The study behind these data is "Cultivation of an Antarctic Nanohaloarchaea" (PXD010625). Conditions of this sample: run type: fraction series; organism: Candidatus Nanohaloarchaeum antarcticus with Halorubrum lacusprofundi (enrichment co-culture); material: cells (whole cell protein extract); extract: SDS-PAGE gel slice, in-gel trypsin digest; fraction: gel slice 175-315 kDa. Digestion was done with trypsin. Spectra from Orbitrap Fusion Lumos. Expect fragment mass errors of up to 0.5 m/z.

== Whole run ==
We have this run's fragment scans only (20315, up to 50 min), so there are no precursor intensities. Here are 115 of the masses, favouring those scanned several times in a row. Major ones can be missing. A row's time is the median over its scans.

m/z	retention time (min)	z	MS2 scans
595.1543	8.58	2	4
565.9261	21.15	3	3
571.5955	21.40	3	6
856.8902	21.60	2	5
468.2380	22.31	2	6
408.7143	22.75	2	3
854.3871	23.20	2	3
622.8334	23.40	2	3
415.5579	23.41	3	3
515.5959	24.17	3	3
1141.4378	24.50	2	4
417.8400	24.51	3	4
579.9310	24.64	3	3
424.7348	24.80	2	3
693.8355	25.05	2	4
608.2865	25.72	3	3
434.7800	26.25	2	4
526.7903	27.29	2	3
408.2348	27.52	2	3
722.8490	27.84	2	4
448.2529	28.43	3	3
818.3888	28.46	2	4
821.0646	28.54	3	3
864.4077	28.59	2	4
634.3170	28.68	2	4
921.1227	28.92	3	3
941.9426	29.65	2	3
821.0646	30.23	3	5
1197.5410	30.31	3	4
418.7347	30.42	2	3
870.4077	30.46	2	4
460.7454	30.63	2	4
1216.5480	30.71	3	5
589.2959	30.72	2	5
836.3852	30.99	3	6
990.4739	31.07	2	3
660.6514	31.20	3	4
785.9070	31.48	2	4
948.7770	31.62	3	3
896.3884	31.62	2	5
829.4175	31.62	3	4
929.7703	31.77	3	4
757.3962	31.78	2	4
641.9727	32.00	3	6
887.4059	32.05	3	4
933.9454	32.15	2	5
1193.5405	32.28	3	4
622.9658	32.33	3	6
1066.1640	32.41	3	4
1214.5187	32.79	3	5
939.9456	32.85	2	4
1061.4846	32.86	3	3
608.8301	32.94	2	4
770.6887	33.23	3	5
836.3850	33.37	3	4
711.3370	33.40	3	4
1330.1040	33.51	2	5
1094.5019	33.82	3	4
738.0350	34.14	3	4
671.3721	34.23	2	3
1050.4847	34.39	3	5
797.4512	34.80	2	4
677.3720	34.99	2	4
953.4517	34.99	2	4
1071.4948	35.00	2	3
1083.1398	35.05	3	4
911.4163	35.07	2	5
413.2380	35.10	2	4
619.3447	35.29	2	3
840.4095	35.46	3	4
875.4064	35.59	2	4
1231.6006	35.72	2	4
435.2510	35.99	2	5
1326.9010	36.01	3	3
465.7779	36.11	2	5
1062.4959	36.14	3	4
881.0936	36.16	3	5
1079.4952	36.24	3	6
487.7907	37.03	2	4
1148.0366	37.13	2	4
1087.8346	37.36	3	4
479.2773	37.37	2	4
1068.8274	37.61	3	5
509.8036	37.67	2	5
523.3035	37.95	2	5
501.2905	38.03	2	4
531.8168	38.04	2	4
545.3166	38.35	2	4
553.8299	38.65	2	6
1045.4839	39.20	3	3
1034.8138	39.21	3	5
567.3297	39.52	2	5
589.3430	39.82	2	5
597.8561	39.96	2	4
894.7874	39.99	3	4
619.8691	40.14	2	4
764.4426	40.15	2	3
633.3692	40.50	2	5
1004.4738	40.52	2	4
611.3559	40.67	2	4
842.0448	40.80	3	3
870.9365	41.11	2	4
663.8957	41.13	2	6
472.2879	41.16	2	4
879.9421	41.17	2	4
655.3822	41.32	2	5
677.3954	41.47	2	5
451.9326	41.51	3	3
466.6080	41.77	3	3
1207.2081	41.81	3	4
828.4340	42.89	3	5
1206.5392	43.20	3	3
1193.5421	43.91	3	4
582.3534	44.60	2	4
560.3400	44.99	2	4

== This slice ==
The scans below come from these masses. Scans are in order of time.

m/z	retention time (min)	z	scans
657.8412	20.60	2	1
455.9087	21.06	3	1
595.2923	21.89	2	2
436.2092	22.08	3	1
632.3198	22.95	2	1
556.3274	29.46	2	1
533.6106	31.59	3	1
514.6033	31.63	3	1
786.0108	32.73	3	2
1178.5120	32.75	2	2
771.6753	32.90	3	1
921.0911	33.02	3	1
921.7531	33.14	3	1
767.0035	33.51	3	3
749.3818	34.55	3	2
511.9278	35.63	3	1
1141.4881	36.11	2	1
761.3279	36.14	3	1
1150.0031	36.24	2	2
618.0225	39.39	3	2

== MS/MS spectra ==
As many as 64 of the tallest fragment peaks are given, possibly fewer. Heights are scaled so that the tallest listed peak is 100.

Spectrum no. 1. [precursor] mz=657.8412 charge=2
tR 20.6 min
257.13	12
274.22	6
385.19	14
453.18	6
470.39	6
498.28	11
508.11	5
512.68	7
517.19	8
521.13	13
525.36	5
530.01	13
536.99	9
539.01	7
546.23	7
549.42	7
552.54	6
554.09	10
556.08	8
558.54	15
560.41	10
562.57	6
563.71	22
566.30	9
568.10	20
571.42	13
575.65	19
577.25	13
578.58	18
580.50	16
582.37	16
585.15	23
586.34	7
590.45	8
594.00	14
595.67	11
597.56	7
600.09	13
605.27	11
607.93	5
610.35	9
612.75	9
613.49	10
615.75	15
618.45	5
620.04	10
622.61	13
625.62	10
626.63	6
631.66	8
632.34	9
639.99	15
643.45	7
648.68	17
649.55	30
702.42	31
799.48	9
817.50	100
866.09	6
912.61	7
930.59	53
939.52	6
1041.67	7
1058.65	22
Peptide: unidentified

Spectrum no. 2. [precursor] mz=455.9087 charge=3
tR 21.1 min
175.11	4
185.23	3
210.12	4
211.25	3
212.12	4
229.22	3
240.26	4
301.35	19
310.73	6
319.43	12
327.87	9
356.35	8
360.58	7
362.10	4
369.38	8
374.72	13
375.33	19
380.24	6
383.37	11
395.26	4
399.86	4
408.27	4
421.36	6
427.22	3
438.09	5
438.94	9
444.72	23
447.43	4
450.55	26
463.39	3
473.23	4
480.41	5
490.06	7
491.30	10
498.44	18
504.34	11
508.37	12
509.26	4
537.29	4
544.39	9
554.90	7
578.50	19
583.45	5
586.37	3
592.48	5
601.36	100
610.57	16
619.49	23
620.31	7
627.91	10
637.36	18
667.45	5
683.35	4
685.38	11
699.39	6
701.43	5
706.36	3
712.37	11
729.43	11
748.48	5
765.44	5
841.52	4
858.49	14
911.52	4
Peptide: KEIHEQPESLR
Confidence in the match: 99%
Fragment ions: y1+ at 175.11; b2-H2O+ at 240.26; y5++ at 301.35; b5++ at 319.43; y6-H2O++ at 356.35; y3+ at 375.33; b6++ at 383.37; b4-NH3+ at 491.30; y8++ at 498.44; y4+ at 504.34; b4+ at 508.37; b4+ M+1 at 509.26; y9++ at 554.90; y5+ at 601.36; y10-H2O++ at 610.57; y10++ at 619.49; b5+ at 637.36; y6-NH3+ at 712.37; y6+ at 729.43; b6+ at 765.44; y7+ at 858.49

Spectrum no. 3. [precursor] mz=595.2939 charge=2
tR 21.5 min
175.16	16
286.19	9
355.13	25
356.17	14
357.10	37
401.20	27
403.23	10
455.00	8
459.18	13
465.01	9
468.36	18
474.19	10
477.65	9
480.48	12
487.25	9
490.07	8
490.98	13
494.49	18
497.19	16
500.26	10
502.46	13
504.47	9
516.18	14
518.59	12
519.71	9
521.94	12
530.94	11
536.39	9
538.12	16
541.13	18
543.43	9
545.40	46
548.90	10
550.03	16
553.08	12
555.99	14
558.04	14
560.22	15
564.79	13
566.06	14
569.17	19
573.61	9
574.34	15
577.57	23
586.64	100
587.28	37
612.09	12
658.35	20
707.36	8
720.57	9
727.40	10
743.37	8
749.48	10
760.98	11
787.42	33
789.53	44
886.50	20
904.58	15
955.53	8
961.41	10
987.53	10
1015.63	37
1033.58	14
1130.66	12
Peptide: REDVTGEVER
Confidence in the match: 99%
Fragment ions: y1+ at 175.16; b2+ at 286.19; b3+ at 401.20; y3+ at 403.23; b4+ at 500.26; precursor-H2O++ at 586.64; precursor-NH3++ at 587.28; b6+ at 658.35; b7+ at 787.42; y7+ at 789.53; b8+ at 886.50; y8+ at 904.58; a9+ at 987.53; b9+ at 1015.63; y9+ at 1033.58

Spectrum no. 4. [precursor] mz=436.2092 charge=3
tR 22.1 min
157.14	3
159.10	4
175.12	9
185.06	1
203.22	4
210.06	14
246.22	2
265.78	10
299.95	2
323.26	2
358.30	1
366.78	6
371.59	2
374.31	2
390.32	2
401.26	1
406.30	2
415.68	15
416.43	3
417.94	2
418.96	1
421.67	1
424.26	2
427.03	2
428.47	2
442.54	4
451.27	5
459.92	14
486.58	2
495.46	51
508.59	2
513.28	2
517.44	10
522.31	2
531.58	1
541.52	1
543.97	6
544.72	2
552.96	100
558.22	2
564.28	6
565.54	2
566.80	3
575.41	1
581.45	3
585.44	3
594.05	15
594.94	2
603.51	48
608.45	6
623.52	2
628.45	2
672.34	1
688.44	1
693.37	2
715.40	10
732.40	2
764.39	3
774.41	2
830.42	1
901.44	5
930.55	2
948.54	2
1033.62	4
Peptide: TTDAWSDRQAR
Confidence in the match: 99%
Fragment ions: y1-H2O+ at 157.14; imm(W) at 159.10; y1+ at 175.12; b2+ at 203.22; y5-H2O+++ at 210.06; y4++ at 265.78; y6++ at 366.78; y7++ at 459.92; y8++ at 495.46; y9++ at 552.96; b10++ at 566.80; y10++ at 603.51; y6-NH3+ at 715.40; y7-NH3+ at 901.44

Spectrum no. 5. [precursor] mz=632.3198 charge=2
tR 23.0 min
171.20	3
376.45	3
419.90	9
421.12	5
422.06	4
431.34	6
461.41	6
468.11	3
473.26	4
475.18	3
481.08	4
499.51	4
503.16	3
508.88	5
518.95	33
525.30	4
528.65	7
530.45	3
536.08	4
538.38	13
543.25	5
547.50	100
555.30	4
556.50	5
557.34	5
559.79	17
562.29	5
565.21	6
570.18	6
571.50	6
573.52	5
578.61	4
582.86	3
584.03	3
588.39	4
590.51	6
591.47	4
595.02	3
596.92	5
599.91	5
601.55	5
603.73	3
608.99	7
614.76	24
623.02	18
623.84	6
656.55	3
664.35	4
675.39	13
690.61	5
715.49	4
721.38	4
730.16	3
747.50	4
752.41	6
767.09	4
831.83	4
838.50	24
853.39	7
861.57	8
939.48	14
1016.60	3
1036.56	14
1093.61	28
Peptide: GIGPTYEDKAGR
Confidence in the match: 99%
Fragment ions: b2+ at 171.20; y7++ at 419.90; y4+ at 431.34; y9++ at 518.95; y10-H2O++ at 538.38; y10++ at 547.50; precursor-H2O++ at 623.02; y6+ at 675.39; y7+ at 838.50; y8+ at 939.48; y9+ at 1036.56; y10+ at 1093.61

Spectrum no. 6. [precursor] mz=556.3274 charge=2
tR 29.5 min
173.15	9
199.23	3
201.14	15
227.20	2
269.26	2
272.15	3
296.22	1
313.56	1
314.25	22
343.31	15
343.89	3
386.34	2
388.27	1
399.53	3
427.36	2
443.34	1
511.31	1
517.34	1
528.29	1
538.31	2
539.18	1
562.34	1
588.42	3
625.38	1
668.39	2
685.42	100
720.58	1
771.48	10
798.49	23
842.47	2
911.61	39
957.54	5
Peptide: TVIIPAENVR
Confidence in the match: 99%
Fragment ions: a2+ at 173.15; b2+ at 201.14; b3-H2O+ at 296.22; b3+ at 314.25; y6++ at 343.31; y3+ at 388.27; b4+ at 427.36; y4+ at 517.34; y5+ at 588.42; y6-NH3+ at 668.39; y6+ at 685.42; y7+ at 798.49; y8+ at 911.61

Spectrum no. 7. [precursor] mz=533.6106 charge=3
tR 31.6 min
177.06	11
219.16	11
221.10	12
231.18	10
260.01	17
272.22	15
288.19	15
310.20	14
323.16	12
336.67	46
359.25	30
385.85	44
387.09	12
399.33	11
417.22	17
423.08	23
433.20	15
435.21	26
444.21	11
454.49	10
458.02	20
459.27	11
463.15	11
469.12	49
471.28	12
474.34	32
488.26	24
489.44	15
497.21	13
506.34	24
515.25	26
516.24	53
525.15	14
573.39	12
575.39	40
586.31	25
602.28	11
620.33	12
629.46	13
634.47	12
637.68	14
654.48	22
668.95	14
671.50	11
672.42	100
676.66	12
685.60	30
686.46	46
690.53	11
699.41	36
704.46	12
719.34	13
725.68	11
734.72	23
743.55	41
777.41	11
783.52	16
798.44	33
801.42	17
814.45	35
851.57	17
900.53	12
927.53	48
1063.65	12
Peptide: IDIH[Carbamidomethyl]YVEPTDALR
Confidence in the match: 85%
Fragment ions: y2+ or y5++ at 288.19; y6++ at 336.67; y3+ at 359.25; y4+ at 474.34; y5+ at 575.39; y10++ at 629.46; y6+ at 672.42; b5+ at 699.41; y12++ at 743.55; b6+ at 798.44; y7+ at 801.42; y8+ at 900.53; b7+ at 927.53; y9+ at 1063.65

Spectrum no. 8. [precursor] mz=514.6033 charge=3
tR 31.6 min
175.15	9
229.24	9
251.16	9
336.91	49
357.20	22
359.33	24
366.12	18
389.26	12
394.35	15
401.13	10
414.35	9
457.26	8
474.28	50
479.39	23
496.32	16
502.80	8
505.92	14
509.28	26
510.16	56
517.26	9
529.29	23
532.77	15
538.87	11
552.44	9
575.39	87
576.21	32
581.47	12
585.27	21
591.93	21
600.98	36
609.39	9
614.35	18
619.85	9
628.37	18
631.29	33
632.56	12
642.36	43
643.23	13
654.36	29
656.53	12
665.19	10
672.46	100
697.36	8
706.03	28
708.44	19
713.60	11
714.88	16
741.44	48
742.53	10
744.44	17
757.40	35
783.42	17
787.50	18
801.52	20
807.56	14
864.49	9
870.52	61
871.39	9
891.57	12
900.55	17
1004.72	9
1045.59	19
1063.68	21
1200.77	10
Compared with scan 7, this peptide measures about 57.02 Da lighter. The peaks in common include scan 7's y3+, y4+, y5+, y6+, y6++, y7+, y8+ and y9+. Moved by the same mass, divided by the ion's charge: that scan's b5+ to 642.36, b6+ to 741.44, b7+ to 870.52, y10++ to 600.98, y12++ to 714.88.
Peptide: IDIHYVEPTDALR
Confidence in the match: 99%
Fragment ions: y1+ at 175.15; b2+ at 229.24; y6++ at 336.91; y3+ at 359.33; y10+++ or y7++ at 401.13; y4+ at 474.28; b4+ at 479.39; y5+ at 575.39; y5+ M+1 at 576.21; y10++ at 600.98; b5+ at 642.36; b5+ M+1 at 643.23; y6+ at 672.46; y12++ at 714.88; b6+ at 741.44; b6+ M+1 at 742.53; y7+ at 801.52; b7+ at 870.52; b7+ M+1 at 871.39; y8+ at 900.55; y9-H2O+ at 1045.59; y9+ at 1063.68; y10+ at 1200.77

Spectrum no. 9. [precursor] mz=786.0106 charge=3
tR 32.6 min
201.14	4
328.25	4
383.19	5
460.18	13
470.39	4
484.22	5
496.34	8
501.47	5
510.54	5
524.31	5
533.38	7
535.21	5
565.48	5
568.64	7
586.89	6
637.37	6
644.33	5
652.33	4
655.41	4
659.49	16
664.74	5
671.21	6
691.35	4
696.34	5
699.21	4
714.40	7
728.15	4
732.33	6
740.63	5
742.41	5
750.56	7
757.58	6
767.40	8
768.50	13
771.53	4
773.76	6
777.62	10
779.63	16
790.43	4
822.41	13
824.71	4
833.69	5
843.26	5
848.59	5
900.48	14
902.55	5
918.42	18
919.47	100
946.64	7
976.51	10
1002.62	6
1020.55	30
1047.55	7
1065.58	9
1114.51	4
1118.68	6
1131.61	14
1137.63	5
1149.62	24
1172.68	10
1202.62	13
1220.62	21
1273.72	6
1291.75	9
Peptide: QVD[Carbamidomethyl]TC[Carbamidomethyl]AGEFAAETPYYYSAR
Confidence in the match: 40%
Runners-up: [Carbamidomethyl]-QVDTC[Carbamidomethyl]AGEFAAETPYYYSAR [30%]
The doubt is over which residue is modified.
Fragment ions, taking the likeliest candidate: b3-NH3+ at 383.19; y7++ or b8++ at 460.18; y4+ at 496.34; b5-NH3+ at 644.33; y5+ at 659.49; b6-H2O+ at 714.40; b6+ at 732.33; y6+ at 822.41; y15++ at 848.59; b8-H2O+ at 900.48; y7-NH3+ at 902.55; b8+ at 918.42; y7+ at 919.47; y8-H2O+ at 1002.62; y8+ at 1020.55; b9+ at 1065.58; y19++ at 1114.51; y9-H2O+ at 1131.61; y9+ at 1149.62; y10-H2O+ at 1202.62; y10+ at 1220.62; y11+ at 1291.75

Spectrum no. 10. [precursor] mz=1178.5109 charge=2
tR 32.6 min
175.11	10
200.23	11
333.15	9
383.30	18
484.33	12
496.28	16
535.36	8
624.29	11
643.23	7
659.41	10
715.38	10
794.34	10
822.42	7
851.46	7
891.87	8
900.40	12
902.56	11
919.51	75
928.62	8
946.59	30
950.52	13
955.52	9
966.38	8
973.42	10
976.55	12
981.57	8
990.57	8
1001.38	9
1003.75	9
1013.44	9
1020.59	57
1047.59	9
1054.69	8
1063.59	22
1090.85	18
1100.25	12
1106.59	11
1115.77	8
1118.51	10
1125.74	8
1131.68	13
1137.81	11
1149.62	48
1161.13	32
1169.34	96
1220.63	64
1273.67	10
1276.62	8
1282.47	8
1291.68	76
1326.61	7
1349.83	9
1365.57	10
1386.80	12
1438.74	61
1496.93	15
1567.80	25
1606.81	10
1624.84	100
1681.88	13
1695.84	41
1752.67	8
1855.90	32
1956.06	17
Peptide: QVD[Carbamidomethyl]TC[Carbamidomethyl]AGEFAAETPYYYSAR
Confidence in the match: 70%
Fragment ions: y1+ at 175.11; a2+ at 200.23; y3+ at 333.15; b3-NH3+ at 383.30; b4-NH3+ at 484.33; y4+ at 496.28; b5-H2O+ at 643.23; y5+ at 659.41; b6-NH3+ at 715.38; y6+ at 822.42; b8-H2O+ at 900.40; y7-NH3+ at 902.56; y7+ at 919.51; y16++ at 928.62; y8+ at 1020.59; b9-H2O+ at 1047.59; b10-H2O+ at 1118.51; y9-H2O+ at 1131.68; y9+ at 1149.62; precursor-H2O++ at 1169.34; y10+ at 1220.63; y11-H2O+ at 1273.67; y11+ at 1291.68; y12+ at 1438.74; y13+ at 1567.80; y14-H2O+ at 1606.81; y14+ at 1624.84; y15+ at 1695.84; y16+ at 1855.90

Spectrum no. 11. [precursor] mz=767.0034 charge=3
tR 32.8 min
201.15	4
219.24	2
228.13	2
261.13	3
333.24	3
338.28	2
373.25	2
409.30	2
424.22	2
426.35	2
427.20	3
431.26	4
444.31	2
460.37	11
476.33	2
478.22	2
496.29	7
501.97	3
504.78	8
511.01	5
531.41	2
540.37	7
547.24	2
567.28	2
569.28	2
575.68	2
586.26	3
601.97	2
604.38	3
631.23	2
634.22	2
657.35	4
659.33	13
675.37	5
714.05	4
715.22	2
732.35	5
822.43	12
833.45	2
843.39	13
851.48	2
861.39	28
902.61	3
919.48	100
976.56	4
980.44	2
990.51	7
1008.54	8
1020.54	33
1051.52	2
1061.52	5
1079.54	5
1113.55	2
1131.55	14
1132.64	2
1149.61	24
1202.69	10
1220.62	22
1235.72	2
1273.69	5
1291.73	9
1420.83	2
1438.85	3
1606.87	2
Peptide: QVDTC[Carbamidomethyl]AGEFAAETPYYYSAR
Confidence in the match: 99%
Fragment ions: y3+ at 333.24; b4-NH3+ at 427.20; b8++ at 431.26; b4+ at 444.31; y7++ at 460.37; y4-H2O+ at 478.22; y4+ at 496.29; b9++ at 504.78; y8++ at 511.01; b10-H2O++ at 531.41; b10++ at 540.37; b5-H2O+ at 586.26; y10-H2O++ at 601.97; b5+ at 604.38; b6-H2O+ at 657.35; y5+ at 659.33; b6+ at 675.37; b7+ at 732.35; y6+ at 822.43; b8-H2O+ at 843.39; b8+ at 861.39; y7+ at 919.48; b9-H2O+ at 990.51; b9+ at 1008.54; y8+ at 1020.54; b10-H2O+ at 1061.52; b10+ at 1079.54; y9-H2O+ at 1131.55; y9-H2O+ M+1 at 1132.64; y9+ at 1149.61; y10-H2O+ at 1202.69; y10+ at 1220.62; y11-H2O+ at 1273.69; y11+ at 1291.73; y12+ at 1438.85

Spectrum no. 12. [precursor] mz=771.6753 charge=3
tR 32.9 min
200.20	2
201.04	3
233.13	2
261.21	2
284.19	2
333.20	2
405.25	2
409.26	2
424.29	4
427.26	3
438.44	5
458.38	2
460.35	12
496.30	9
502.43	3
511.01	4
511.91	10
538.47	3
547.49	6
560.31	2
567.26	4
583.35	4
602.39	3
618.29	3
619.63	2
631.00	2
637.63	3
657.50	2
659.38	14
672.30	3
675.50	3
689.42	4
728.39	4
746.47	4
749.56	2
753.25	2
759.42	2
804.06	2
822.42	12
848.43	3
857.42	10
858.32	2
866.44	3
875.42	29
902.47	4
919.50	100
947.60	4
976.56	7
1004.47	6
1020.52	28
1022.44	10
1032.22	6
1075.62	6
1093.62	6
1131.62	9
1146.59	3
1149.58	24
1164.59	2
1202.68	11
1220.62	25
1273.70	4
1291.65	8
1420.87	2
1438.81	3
Peptide: not identified

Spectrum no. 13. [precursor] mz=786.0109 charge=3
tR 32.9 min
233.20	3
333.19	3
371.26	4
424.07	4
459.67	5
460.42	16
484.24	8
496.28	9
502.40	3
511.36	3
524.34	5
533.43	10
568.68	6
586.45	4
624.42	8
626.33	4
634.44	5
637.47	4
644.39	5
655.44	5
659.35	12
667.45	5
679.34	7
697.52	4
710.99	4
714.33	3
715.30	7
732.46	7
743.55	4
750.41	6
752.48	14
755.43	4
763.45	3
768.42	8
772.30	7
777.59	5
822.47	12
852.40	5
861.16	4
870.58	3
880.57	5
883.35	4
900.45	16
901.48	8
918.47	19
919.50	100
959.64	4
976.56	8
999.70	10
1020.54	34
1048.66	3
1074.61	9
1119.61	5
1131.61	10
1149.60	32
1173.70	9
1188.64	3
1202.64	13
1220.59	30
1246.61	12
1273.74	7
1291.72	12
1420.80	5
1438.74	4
Peptide: [Carbamidomethyl]-QVDTC[Carbamidomethyl]AGEFAAETPYYYSAR
Confidence in the match: 40%
Runners-up: QVD[Carbamidomethyl]TC[Carbamidomethyl]AGEFAAETPYYYSAR [25%]
The doubt is over which residue is modified.
Fragment ions, taking the likeliest candidate: y3+ at 333.19; y7++ at 460.42; b4-NH3+ at 484.24; y4+ at 496.28; b9++ at 533.43; b5-NH3+ at 644.39; y5+ at 659.35; b6-H2O+ at 714.33; b6-NH3+ at 715.30; b6+ at 732.46; b7-NH3+ at 772.30; y6+ at 822.47; b8-H2O+ at 900.45; b8+ at 918.47; y7+ at 919.50; y8+ at 1020.54; y9-H2O+ at 1131.61; y9+ at 1149.60; y10-H2O+ at 1202.64; y10+ at 1220.59; y11+ at 1291.72; y12+ at 1438.74

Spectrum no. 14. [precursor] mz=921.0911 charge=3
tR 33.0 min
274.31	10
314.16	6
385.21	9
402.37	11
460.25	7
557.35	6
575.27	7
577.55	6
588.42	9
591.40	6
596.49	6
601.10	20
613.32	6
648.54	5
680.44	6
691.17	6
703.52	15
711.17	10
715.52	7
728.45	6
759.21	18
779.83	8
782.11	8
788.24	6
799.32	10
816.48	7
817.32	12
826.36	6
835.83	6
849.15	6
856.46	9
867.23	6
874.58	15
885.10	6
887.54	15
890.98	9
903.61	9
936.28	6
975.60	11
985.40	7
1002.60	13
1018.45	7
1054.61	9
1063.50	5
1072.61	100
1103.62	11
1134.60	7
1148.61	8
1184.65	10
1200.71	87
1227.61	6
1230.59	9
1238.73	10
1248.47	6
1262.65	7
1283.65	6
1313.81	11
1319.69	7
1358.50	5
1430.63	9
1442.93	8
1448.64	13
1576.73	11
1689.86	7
Peptide: TGSGFYDYENGGAEIPTDAIDADVRK
Confidence in the match: 98%
Fragment ions: y3+ at 402.37; y5+ at 588.42; y11++ at 601.10; b6+ at 613.32; y6+ at 703.52; b7+ at 728.45; y7+ at 816.48; y8+ at 887.54; y18++ at 936.28; y9+ at 1002.60; y10+ at 1103.62; b10+ at 1134.60; y11+ at 1200.71; b12+ at 1248.47; y12+ at 1313.81; b13+ at 1319.69; b14-H2O+ at 1430.63; y13+ at 1442.93; b14+ at 1448.64

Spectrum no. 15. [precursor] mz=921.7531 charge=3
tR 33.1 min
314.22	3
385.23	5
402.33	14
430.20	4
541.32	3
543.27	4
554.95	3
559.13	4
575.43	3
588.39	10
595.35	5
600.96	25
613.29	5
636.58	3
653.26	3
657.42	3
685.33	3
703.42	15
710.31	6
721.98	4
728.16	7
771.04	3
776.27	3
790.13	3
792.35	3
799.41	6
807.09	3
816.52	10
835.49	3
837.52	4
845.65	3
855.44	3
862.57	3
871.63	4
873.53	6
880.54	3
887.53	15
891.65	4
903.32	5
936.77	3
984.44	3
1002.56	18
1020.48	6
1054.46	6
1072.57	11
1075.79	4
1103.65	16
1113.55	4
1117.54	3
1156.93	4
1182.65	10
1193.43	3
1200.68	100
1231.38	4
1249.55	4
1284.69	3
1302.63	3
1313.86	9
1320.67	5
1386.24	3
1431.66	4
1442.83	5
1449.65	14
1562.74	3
Peptide: TGSGFYDYEN[Deamidated]GGAEIPTDAIDADVRK via the M+1 peak
Confidence in the match: 90%
Fragment ions: y3+ at 402.33; y5+ at 588.39; b6-H2O+ at 595.35; y11++ at 600.96; b6+ at 613.29; y12++ at 657.42; y6-H2O+ at 685.33; y6+ at 703.42; b7-H2O+ at 710.31; y13++ at 721.98; y7+ at 816.52; y8+ at 887.53; y9+ at 1002.56; b9+ at 1020.48; y20++ at 1075.79; y10+ at 1103.65; b10-H2O+ at 1117.54; y11-H2O+ at 1182.65; y11+ at 1200.68; b12+ at 1249.55; y12+ at 1313.86; b13+ at 1320.67; y13+ at 1442.83; b14+ at 1449.65; b15+ at 1562.74

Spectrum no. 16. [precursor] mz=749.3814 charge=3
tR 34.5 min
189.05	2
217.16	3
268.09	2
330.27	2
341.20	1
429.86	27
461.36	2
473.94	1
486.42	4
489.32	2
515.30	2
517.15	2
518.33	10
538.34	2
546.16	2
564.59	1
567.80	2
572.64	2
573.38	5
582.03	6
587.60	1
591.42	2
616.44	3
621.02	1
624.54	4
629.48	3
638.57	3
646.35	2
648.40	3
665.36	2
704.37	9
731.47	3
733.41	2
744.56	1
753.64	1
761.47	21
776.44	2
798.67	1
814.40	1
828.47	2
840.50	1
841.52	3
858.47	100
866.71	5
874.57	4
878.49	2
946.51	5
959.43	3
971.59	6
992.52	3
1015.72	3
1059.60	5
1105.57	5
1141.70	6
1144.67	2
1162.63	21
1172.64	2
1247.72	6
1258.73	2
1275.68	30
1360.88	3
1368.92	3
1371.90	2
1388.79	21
Peptide: SELGQPEHNLGLLPGWGGTQR
Confidence in the match: 99%
Fragment ions: b2+ at 217.16; b3+ at 330.27; y8++ at 429.86; y4+ at 461.36; y9++ at 486.42; b5+ at 515.30; y5+ at 518.33; b11++ at 582.03; b12-H2O++ at 629.48; b12++ at 638.57; y6+ at 704.37; y7+ at 761.47; y8-NH3+ at 841.52; y8+ at 858.47; y16++ at 866.71; b8+ at 878.49; y9+ at 971.59; b9+ at 992.52; y19++ at 1015.72; b10+ at 1105.57; y11+ at 1141.70; b11-H2O+ at 1144.67; b11+ at 1162.63; b12-NH3+ at 1258.73; b12+ at 1275.68; y13+ at 1368.92; b13+ at 1388.79

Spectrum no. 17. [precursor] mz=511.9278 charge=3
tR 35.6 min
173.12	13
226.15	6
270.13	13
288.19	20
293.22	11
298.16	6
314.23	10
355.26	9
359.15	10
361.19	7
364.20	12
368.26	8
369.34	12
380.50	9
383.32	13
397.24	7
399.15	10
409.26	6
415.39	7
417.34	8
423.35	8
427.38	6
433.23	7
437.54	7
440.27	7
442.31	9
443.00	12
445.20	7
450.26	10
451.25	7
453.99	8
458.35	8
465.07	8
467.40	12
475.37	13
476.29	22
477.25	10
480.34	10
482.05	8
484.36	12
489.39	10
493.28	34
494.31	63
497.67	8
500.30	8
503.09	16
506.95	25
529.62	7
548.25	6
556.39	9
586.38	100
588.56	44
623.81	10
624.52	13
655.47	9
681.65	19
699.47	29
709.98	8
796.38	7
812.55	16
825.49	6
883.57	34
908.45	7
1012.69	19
Peptide: DGDAYEALIPKWR
Confidence in the match: 99%
Fragment ions: b2+ at 173.12; b3-H2O+ at 270.13; b3+ at 288.19; b4+ at 359.15; y2+ at 361.19; b8-H2O++ at 409.26; y7++ at 442.31; y3+ at 489.39; y8++ at 506.95; y4+ at 586.38; y9++ at 588.56; y10++ at 623.81; y11++ at 681.65; y5+ at 699.47; y12++ at 709.98; y6+ at 812.55; y7+ at 883.57; y8+ at 1012.69

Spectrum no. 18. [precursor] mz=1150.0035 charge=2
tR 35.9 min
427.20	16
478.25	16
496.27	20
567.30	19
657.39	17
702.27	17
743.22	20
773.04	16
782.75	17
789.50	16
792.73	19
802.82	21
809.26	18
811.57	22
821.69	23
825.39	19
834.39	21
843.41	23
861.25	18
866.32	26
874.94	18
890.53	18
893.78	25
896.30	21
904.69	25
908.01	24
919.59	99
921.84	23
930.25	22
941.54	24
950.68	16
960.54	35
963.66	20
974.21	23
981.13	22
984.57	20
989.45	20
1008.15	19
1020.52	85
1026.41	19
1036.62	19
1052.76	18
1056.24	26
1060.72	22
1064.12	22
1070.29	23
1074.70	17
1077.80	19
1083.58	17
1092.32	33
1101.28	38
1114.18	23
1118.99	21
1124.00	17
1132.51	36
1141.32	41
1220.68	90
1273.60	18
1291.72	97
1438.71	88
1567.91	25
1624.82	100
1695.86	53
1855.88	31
The same neutral mass as scan 11, in a different charge state, but 3 min later. Shared peaks include that scan's y4+, y7+, y8+, y10+, y11+ and y12+.
Peptide: QVDTC[Carbamidomethyl]AGEFAAETPYYYSAR
Confidence in the match: 99%
Fragment ions: b4-NH3+ at 427.20; y4-H2O+ at 478.25; y4+ at 496.27; b6-H2O+ at 657.39; b8-H2O+ at 843.41; y7+ at 919.59; y8+ at 1020.52; y18++ at 1036.62; b11-H2O+ or y9-NH3+ at 1132.51; precursor-H2O++ at 1141.32; y10+ at 1220.68; y11+ at 1291.72; y12+ at 1438.71; y13+ at 1567.91; y14+ at 1624.82; y15+ at 1695.86; y16+ at 1855.88

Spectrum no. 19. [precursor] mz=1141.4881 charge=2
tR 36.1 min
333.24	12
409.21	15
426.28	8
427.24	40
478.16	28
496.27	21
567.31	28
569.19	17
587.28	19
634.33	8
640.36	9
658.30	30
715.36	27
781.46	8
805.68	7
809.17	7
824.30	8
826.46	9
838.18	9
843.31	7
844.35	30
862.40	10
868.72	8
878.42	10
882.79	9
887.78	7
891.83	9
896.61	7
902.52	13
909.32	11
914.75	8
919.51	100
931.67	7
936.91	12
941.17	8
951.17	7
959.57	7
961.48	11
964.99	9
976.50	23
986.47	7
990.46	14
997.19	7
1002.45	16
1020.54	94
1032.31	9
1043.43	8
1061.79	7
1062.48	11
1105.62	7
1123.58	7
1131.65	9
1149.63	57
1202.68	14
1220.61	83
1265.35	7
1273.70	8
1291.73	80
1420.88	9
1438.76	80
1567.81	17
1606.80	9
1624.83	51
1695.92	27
Compared with scan 11, the neutral mass is about 17.03 Da lighter. The peaks in common include that scan's y3+, y4+, y7+, y8+, y9+, y10+, y11+ and y12+. Shifted by that mass: that scan's b4+ to 427.24, b5+ to 587.28, b6+ to 658.30, b7+ to 715.36, b8+ to 844.35.
Peptide: [Gln->pyro-Glu]-QVDTC[Carbamidomethyl]AGEFAAETPYYYSAR
Confidence in the match: 99%
Fragment ions: y3+ at 333.24; b4-H2O+ at 409.21; b4+ at 427.24; y4+ at 496.27; b5-H2O+ at 569.19; b5+ at 587.28; b6-H2O+ at 640.36; b6+ at 658.30; b7+ at 715.36; b8-H2O+ at 826.46; b8+ at 844.35; y7-NH3+ at 902.52; y7+ at 919.51; y8-H2O+ at 1002.45; y8+ at 1020.54; b10+ at 1062.48; a11+ at 1105.62; y9-H2O+ at 1131.65; y9+ at 1149.63; y10-H2O+ at 1202.68; y10+ at 1220.61; y11-H2O+ at 1273.70; y11+ at 1291.73; y12+ at 1438.76; y13+ at 1567.81; y14-H2O+ or b15-NH3+ at 1606.80; y14+ at 1624.83; y15+ at 1695.92

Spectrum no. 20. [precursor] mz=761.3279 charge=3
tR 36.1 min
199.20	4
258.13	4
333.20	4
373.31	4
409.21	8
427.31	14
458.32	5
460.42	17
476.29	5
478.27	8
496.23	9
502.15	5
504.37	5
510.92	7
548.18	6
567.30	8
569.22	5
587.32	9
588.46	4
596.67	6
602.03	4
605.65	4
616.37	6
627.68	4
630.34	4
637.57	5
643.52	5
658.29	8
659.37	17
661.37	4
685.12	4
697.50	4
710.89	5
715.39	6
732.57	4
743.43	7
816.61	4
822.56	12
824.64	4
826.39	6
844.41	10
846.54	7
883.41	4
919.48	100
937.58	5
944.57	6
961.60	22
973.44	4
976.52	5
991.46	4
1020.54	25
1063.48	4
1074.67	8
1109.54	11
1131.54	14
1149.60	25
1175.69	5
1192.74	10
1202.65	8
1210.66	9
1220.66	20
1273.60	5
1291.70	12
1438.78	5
Same neutral mass as scan 19, at another charge and at about the same time. Shared peaks include scan 19's b8+, y3+, y7+, y8+, y9+, y10+, y11+ and y12+.
Peptide: [Gln->pyro-Glu]-QVDTC[Carbamidomethyl]AGEFAAETPYYYSAR
Confidence in the match: 99%
Fragment ions: y3+ at 333.20; b4-H2O+ at 409.21; b4+ at 427.31; y7++ at 460.42; y4-H2O+ at 478.27; y4+ or b9++ at 496.23; y8++ at 510.92; b11++ at 567.30; b5-H2O+ at 569.22; b5+ at 587.32; b5+ M+1 at 588.46; a6+ at 630.34; b6+ at 658.29; y5+ at 659.37; y12-H2O++ at 710.89; b7+ at 715.39; y6+ at 822.56; b8-H2O+ at 826.39; b8+ at 844.41; y7+ at 919.48; b9-H2O+ at 973.44; b9+ at 991.46; y8+ at 1020.54; y9-H2O+ at 1131.54; y9+ at 1149.60; y10-H2O+ at 1202.65; y10+ at 1220.66; y11+ at 1291.70; y12+ at 1438.78

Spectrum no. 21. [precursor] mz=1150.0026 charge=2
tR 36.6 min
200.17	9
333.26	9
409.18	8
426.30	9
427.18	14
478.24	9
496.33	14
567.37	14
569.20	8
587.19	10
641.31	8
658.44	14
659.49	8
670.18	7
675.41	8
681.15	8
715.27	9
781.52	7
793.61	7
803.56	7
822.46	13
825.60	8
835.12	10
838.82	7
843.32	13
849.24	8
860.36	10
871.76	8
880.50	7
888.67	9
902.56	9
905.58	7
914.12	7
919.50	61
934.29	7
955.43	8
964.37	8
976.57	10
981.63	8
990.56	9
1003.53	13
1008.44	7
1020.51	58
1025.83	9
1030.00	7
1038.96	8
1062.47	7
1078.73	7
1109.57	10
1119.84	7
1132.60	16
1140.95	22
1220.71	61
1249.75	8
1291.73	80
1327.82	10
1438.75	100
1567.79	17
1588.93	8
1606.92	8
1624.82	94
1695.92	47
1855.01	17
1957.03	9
The same precursor as scan 18. Recurring here: scan 18's y7+, y8+, y10+, y11+, y12+, y13+, y14+ and y15+.
Peptide: QVDTC[Carbamidomethyl]AGEFAAETPYYYSAR
Confidence in the match: 99%
Fragment ions: a2+ at 200.17; y3+ at 333.26; b4-H2O+ at 426.30; b4-NH3+ at 427.18; y4-H2O+ at 478.24; y4+ at 496.33; b5-NH3+ at 587.19; y5-H2O+ at 641.31; b6-NH3+ at 658.44; b6+ at 675.41; b7-NH3+ at 715.27; y6+ at 822.46; b8-H2O+ at 843.32; y7-NH3+ at 902.56; y7+ at 919.50; b9-H2O+ at 990.56; y8-NH3+ at 1003.53; b9+ at 1008.44; y8+ at 1020.51; b10-NH3+ at 1062.47; y9-NH3+ or b11-H2O+ at 1132.60; precursor-H2O++ at 1140.95; y10+ at 1220.71; y11+ at 1291.73; y12+ at 1438.75; y13+ at 1567.79; y14+ at 1624.82; y15+ at 1695.92; y17+ at 1957.03

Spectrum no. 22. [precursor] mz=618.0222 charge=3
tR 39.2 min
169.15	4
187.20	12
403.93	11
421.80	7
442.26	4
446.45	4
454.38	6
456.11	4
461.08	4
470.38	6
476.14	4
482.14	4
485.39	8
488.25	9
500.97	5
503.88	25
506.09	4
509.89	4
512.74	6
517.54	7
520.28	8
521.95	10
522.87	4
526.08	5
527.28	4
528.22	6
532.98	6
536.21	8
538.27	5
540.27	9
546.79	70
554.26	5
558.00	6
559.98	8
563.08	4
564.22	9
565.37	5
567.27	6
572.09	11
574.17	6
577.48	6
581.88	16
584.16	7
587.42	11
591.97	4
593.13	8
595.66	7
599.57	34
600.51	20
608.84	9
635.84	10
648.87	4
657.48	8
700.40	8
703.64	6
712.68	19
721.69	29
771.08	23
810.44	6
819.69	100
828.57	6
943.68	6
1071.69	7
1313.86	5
Peptide: TLPVQELQDKLVELAR
Confidence in the match: 99%
Fragment ions: a2+ at 187.20; y4+ at 488.25; b9-H2O++ at 503.88; b9++ at 512.74; y9++ at 536.21; y14+++ at 546.79; y5+ at 587.42; y10++ at 593.13; y11++ at 657.48; y6+ at 700.40; y12-H2O++ or y12-NH3++ at 712.68; y12++ at 721.69; y13++ at 771.08; y14++ at 819.69; y7+ at 828.57; y8+ at 943.68; y9+ at 1071.69; y11+ at 1313.86

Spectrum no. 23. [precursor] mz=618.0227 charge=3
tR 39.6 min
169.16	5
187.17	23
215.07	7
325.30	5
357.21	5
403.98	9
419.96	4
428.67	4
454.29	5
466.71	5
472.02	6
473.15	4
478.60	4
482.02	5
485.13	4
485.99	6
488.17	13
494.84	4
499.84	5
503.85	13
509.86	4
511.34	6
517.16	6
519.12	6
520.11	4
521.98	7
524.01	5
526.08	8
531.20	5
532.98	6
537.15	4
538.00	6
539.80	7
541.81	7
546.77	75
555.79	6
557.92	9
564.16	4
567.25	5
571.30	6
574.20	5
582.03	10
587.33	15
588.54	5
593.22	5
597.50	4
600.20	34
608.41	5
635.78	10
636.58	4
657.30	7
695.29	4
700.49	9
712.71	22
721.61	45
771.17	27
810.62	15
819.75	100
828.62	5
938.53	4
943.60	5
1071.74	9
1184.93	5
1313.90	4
Same precursor as scan 22 and at about the same time. Recurring here: that scan's y8+, y9+, y11+, y11++, y12++, y13++, y14++ and y14+++.
Peptide: TLPVQELQDKLVELAR
Confidence in the match: 99%
Fragment ions: a2+ at 187.17; b2+ at 215.07; y4+ at 488.17; b9-H2O++ at 503.85; y14+++ at 546.77; y5+ at 587.33; y11++ at 657.30; y6+ at 700.49; y12-H2O++ at 712.71; y12++ at 721.61; y13++ at 771.17; y7-H2O+ or y14-H2O++ at 810.62; y14++ at 819.75; y7+ at 828.62; y8+ at 943.60; y9+ at 1071.74; y11+ at 1313.90

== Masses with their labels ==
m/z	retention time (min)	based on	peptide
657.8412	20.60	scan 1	no label
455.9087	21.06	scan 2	KEIHEQPESLR
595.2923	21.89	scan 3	REDVTGEVER
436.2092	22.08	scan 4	TTDAWSDRQAR
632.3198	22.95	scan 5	GIGPTYEDKAGR
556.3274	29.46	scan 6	TVIIPAENVR
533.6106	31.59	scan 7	IDIH[Carbamidomethyl]YVEPTDALR
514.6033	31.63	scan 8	IDIHYVEPTDALR
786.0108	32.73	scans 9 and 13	QVD[Carbamidomethyl]TC[Carbamidomethyl]AGEFAAETPYYYSAR (only a guess)
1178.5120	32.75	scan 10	QVD[Carbamidomethyl]TC[Carbamidomethyl]AGEFAAETPYYYSAR (uncertain)
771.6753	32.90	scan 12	no label
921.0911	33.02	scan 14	TGSGFYDYENGGAEIPTDAIDADVRK
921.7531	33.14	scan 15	TGSGFYDYEN[Deamidated]GGAEIPTDAIDADVRK via the M+1 peak
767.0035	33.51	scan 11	QVDTC[Carbamidomethyl]AGEFAAETPYYYSAR
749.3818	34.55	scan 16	SELGQPEHNLGLLPGWGGTQR
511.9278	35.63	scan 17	DGDAYEALIPKWR
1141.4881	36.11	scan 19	[Gln->pyro-Glu]-QVDTC[Carbamidomethyl]AGEFAAETPYYYSAR
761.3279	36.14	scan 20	[Gln->pyro-Glu]-QVDTC[Carbamidomethyl]AGEFAAETPYYYSAR
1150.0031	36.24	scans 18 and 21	QVDTC[Carbamidomethyl]AGEFAAETPYYYSAR
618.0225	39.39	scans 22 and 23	TLPVQELQDKLVELAR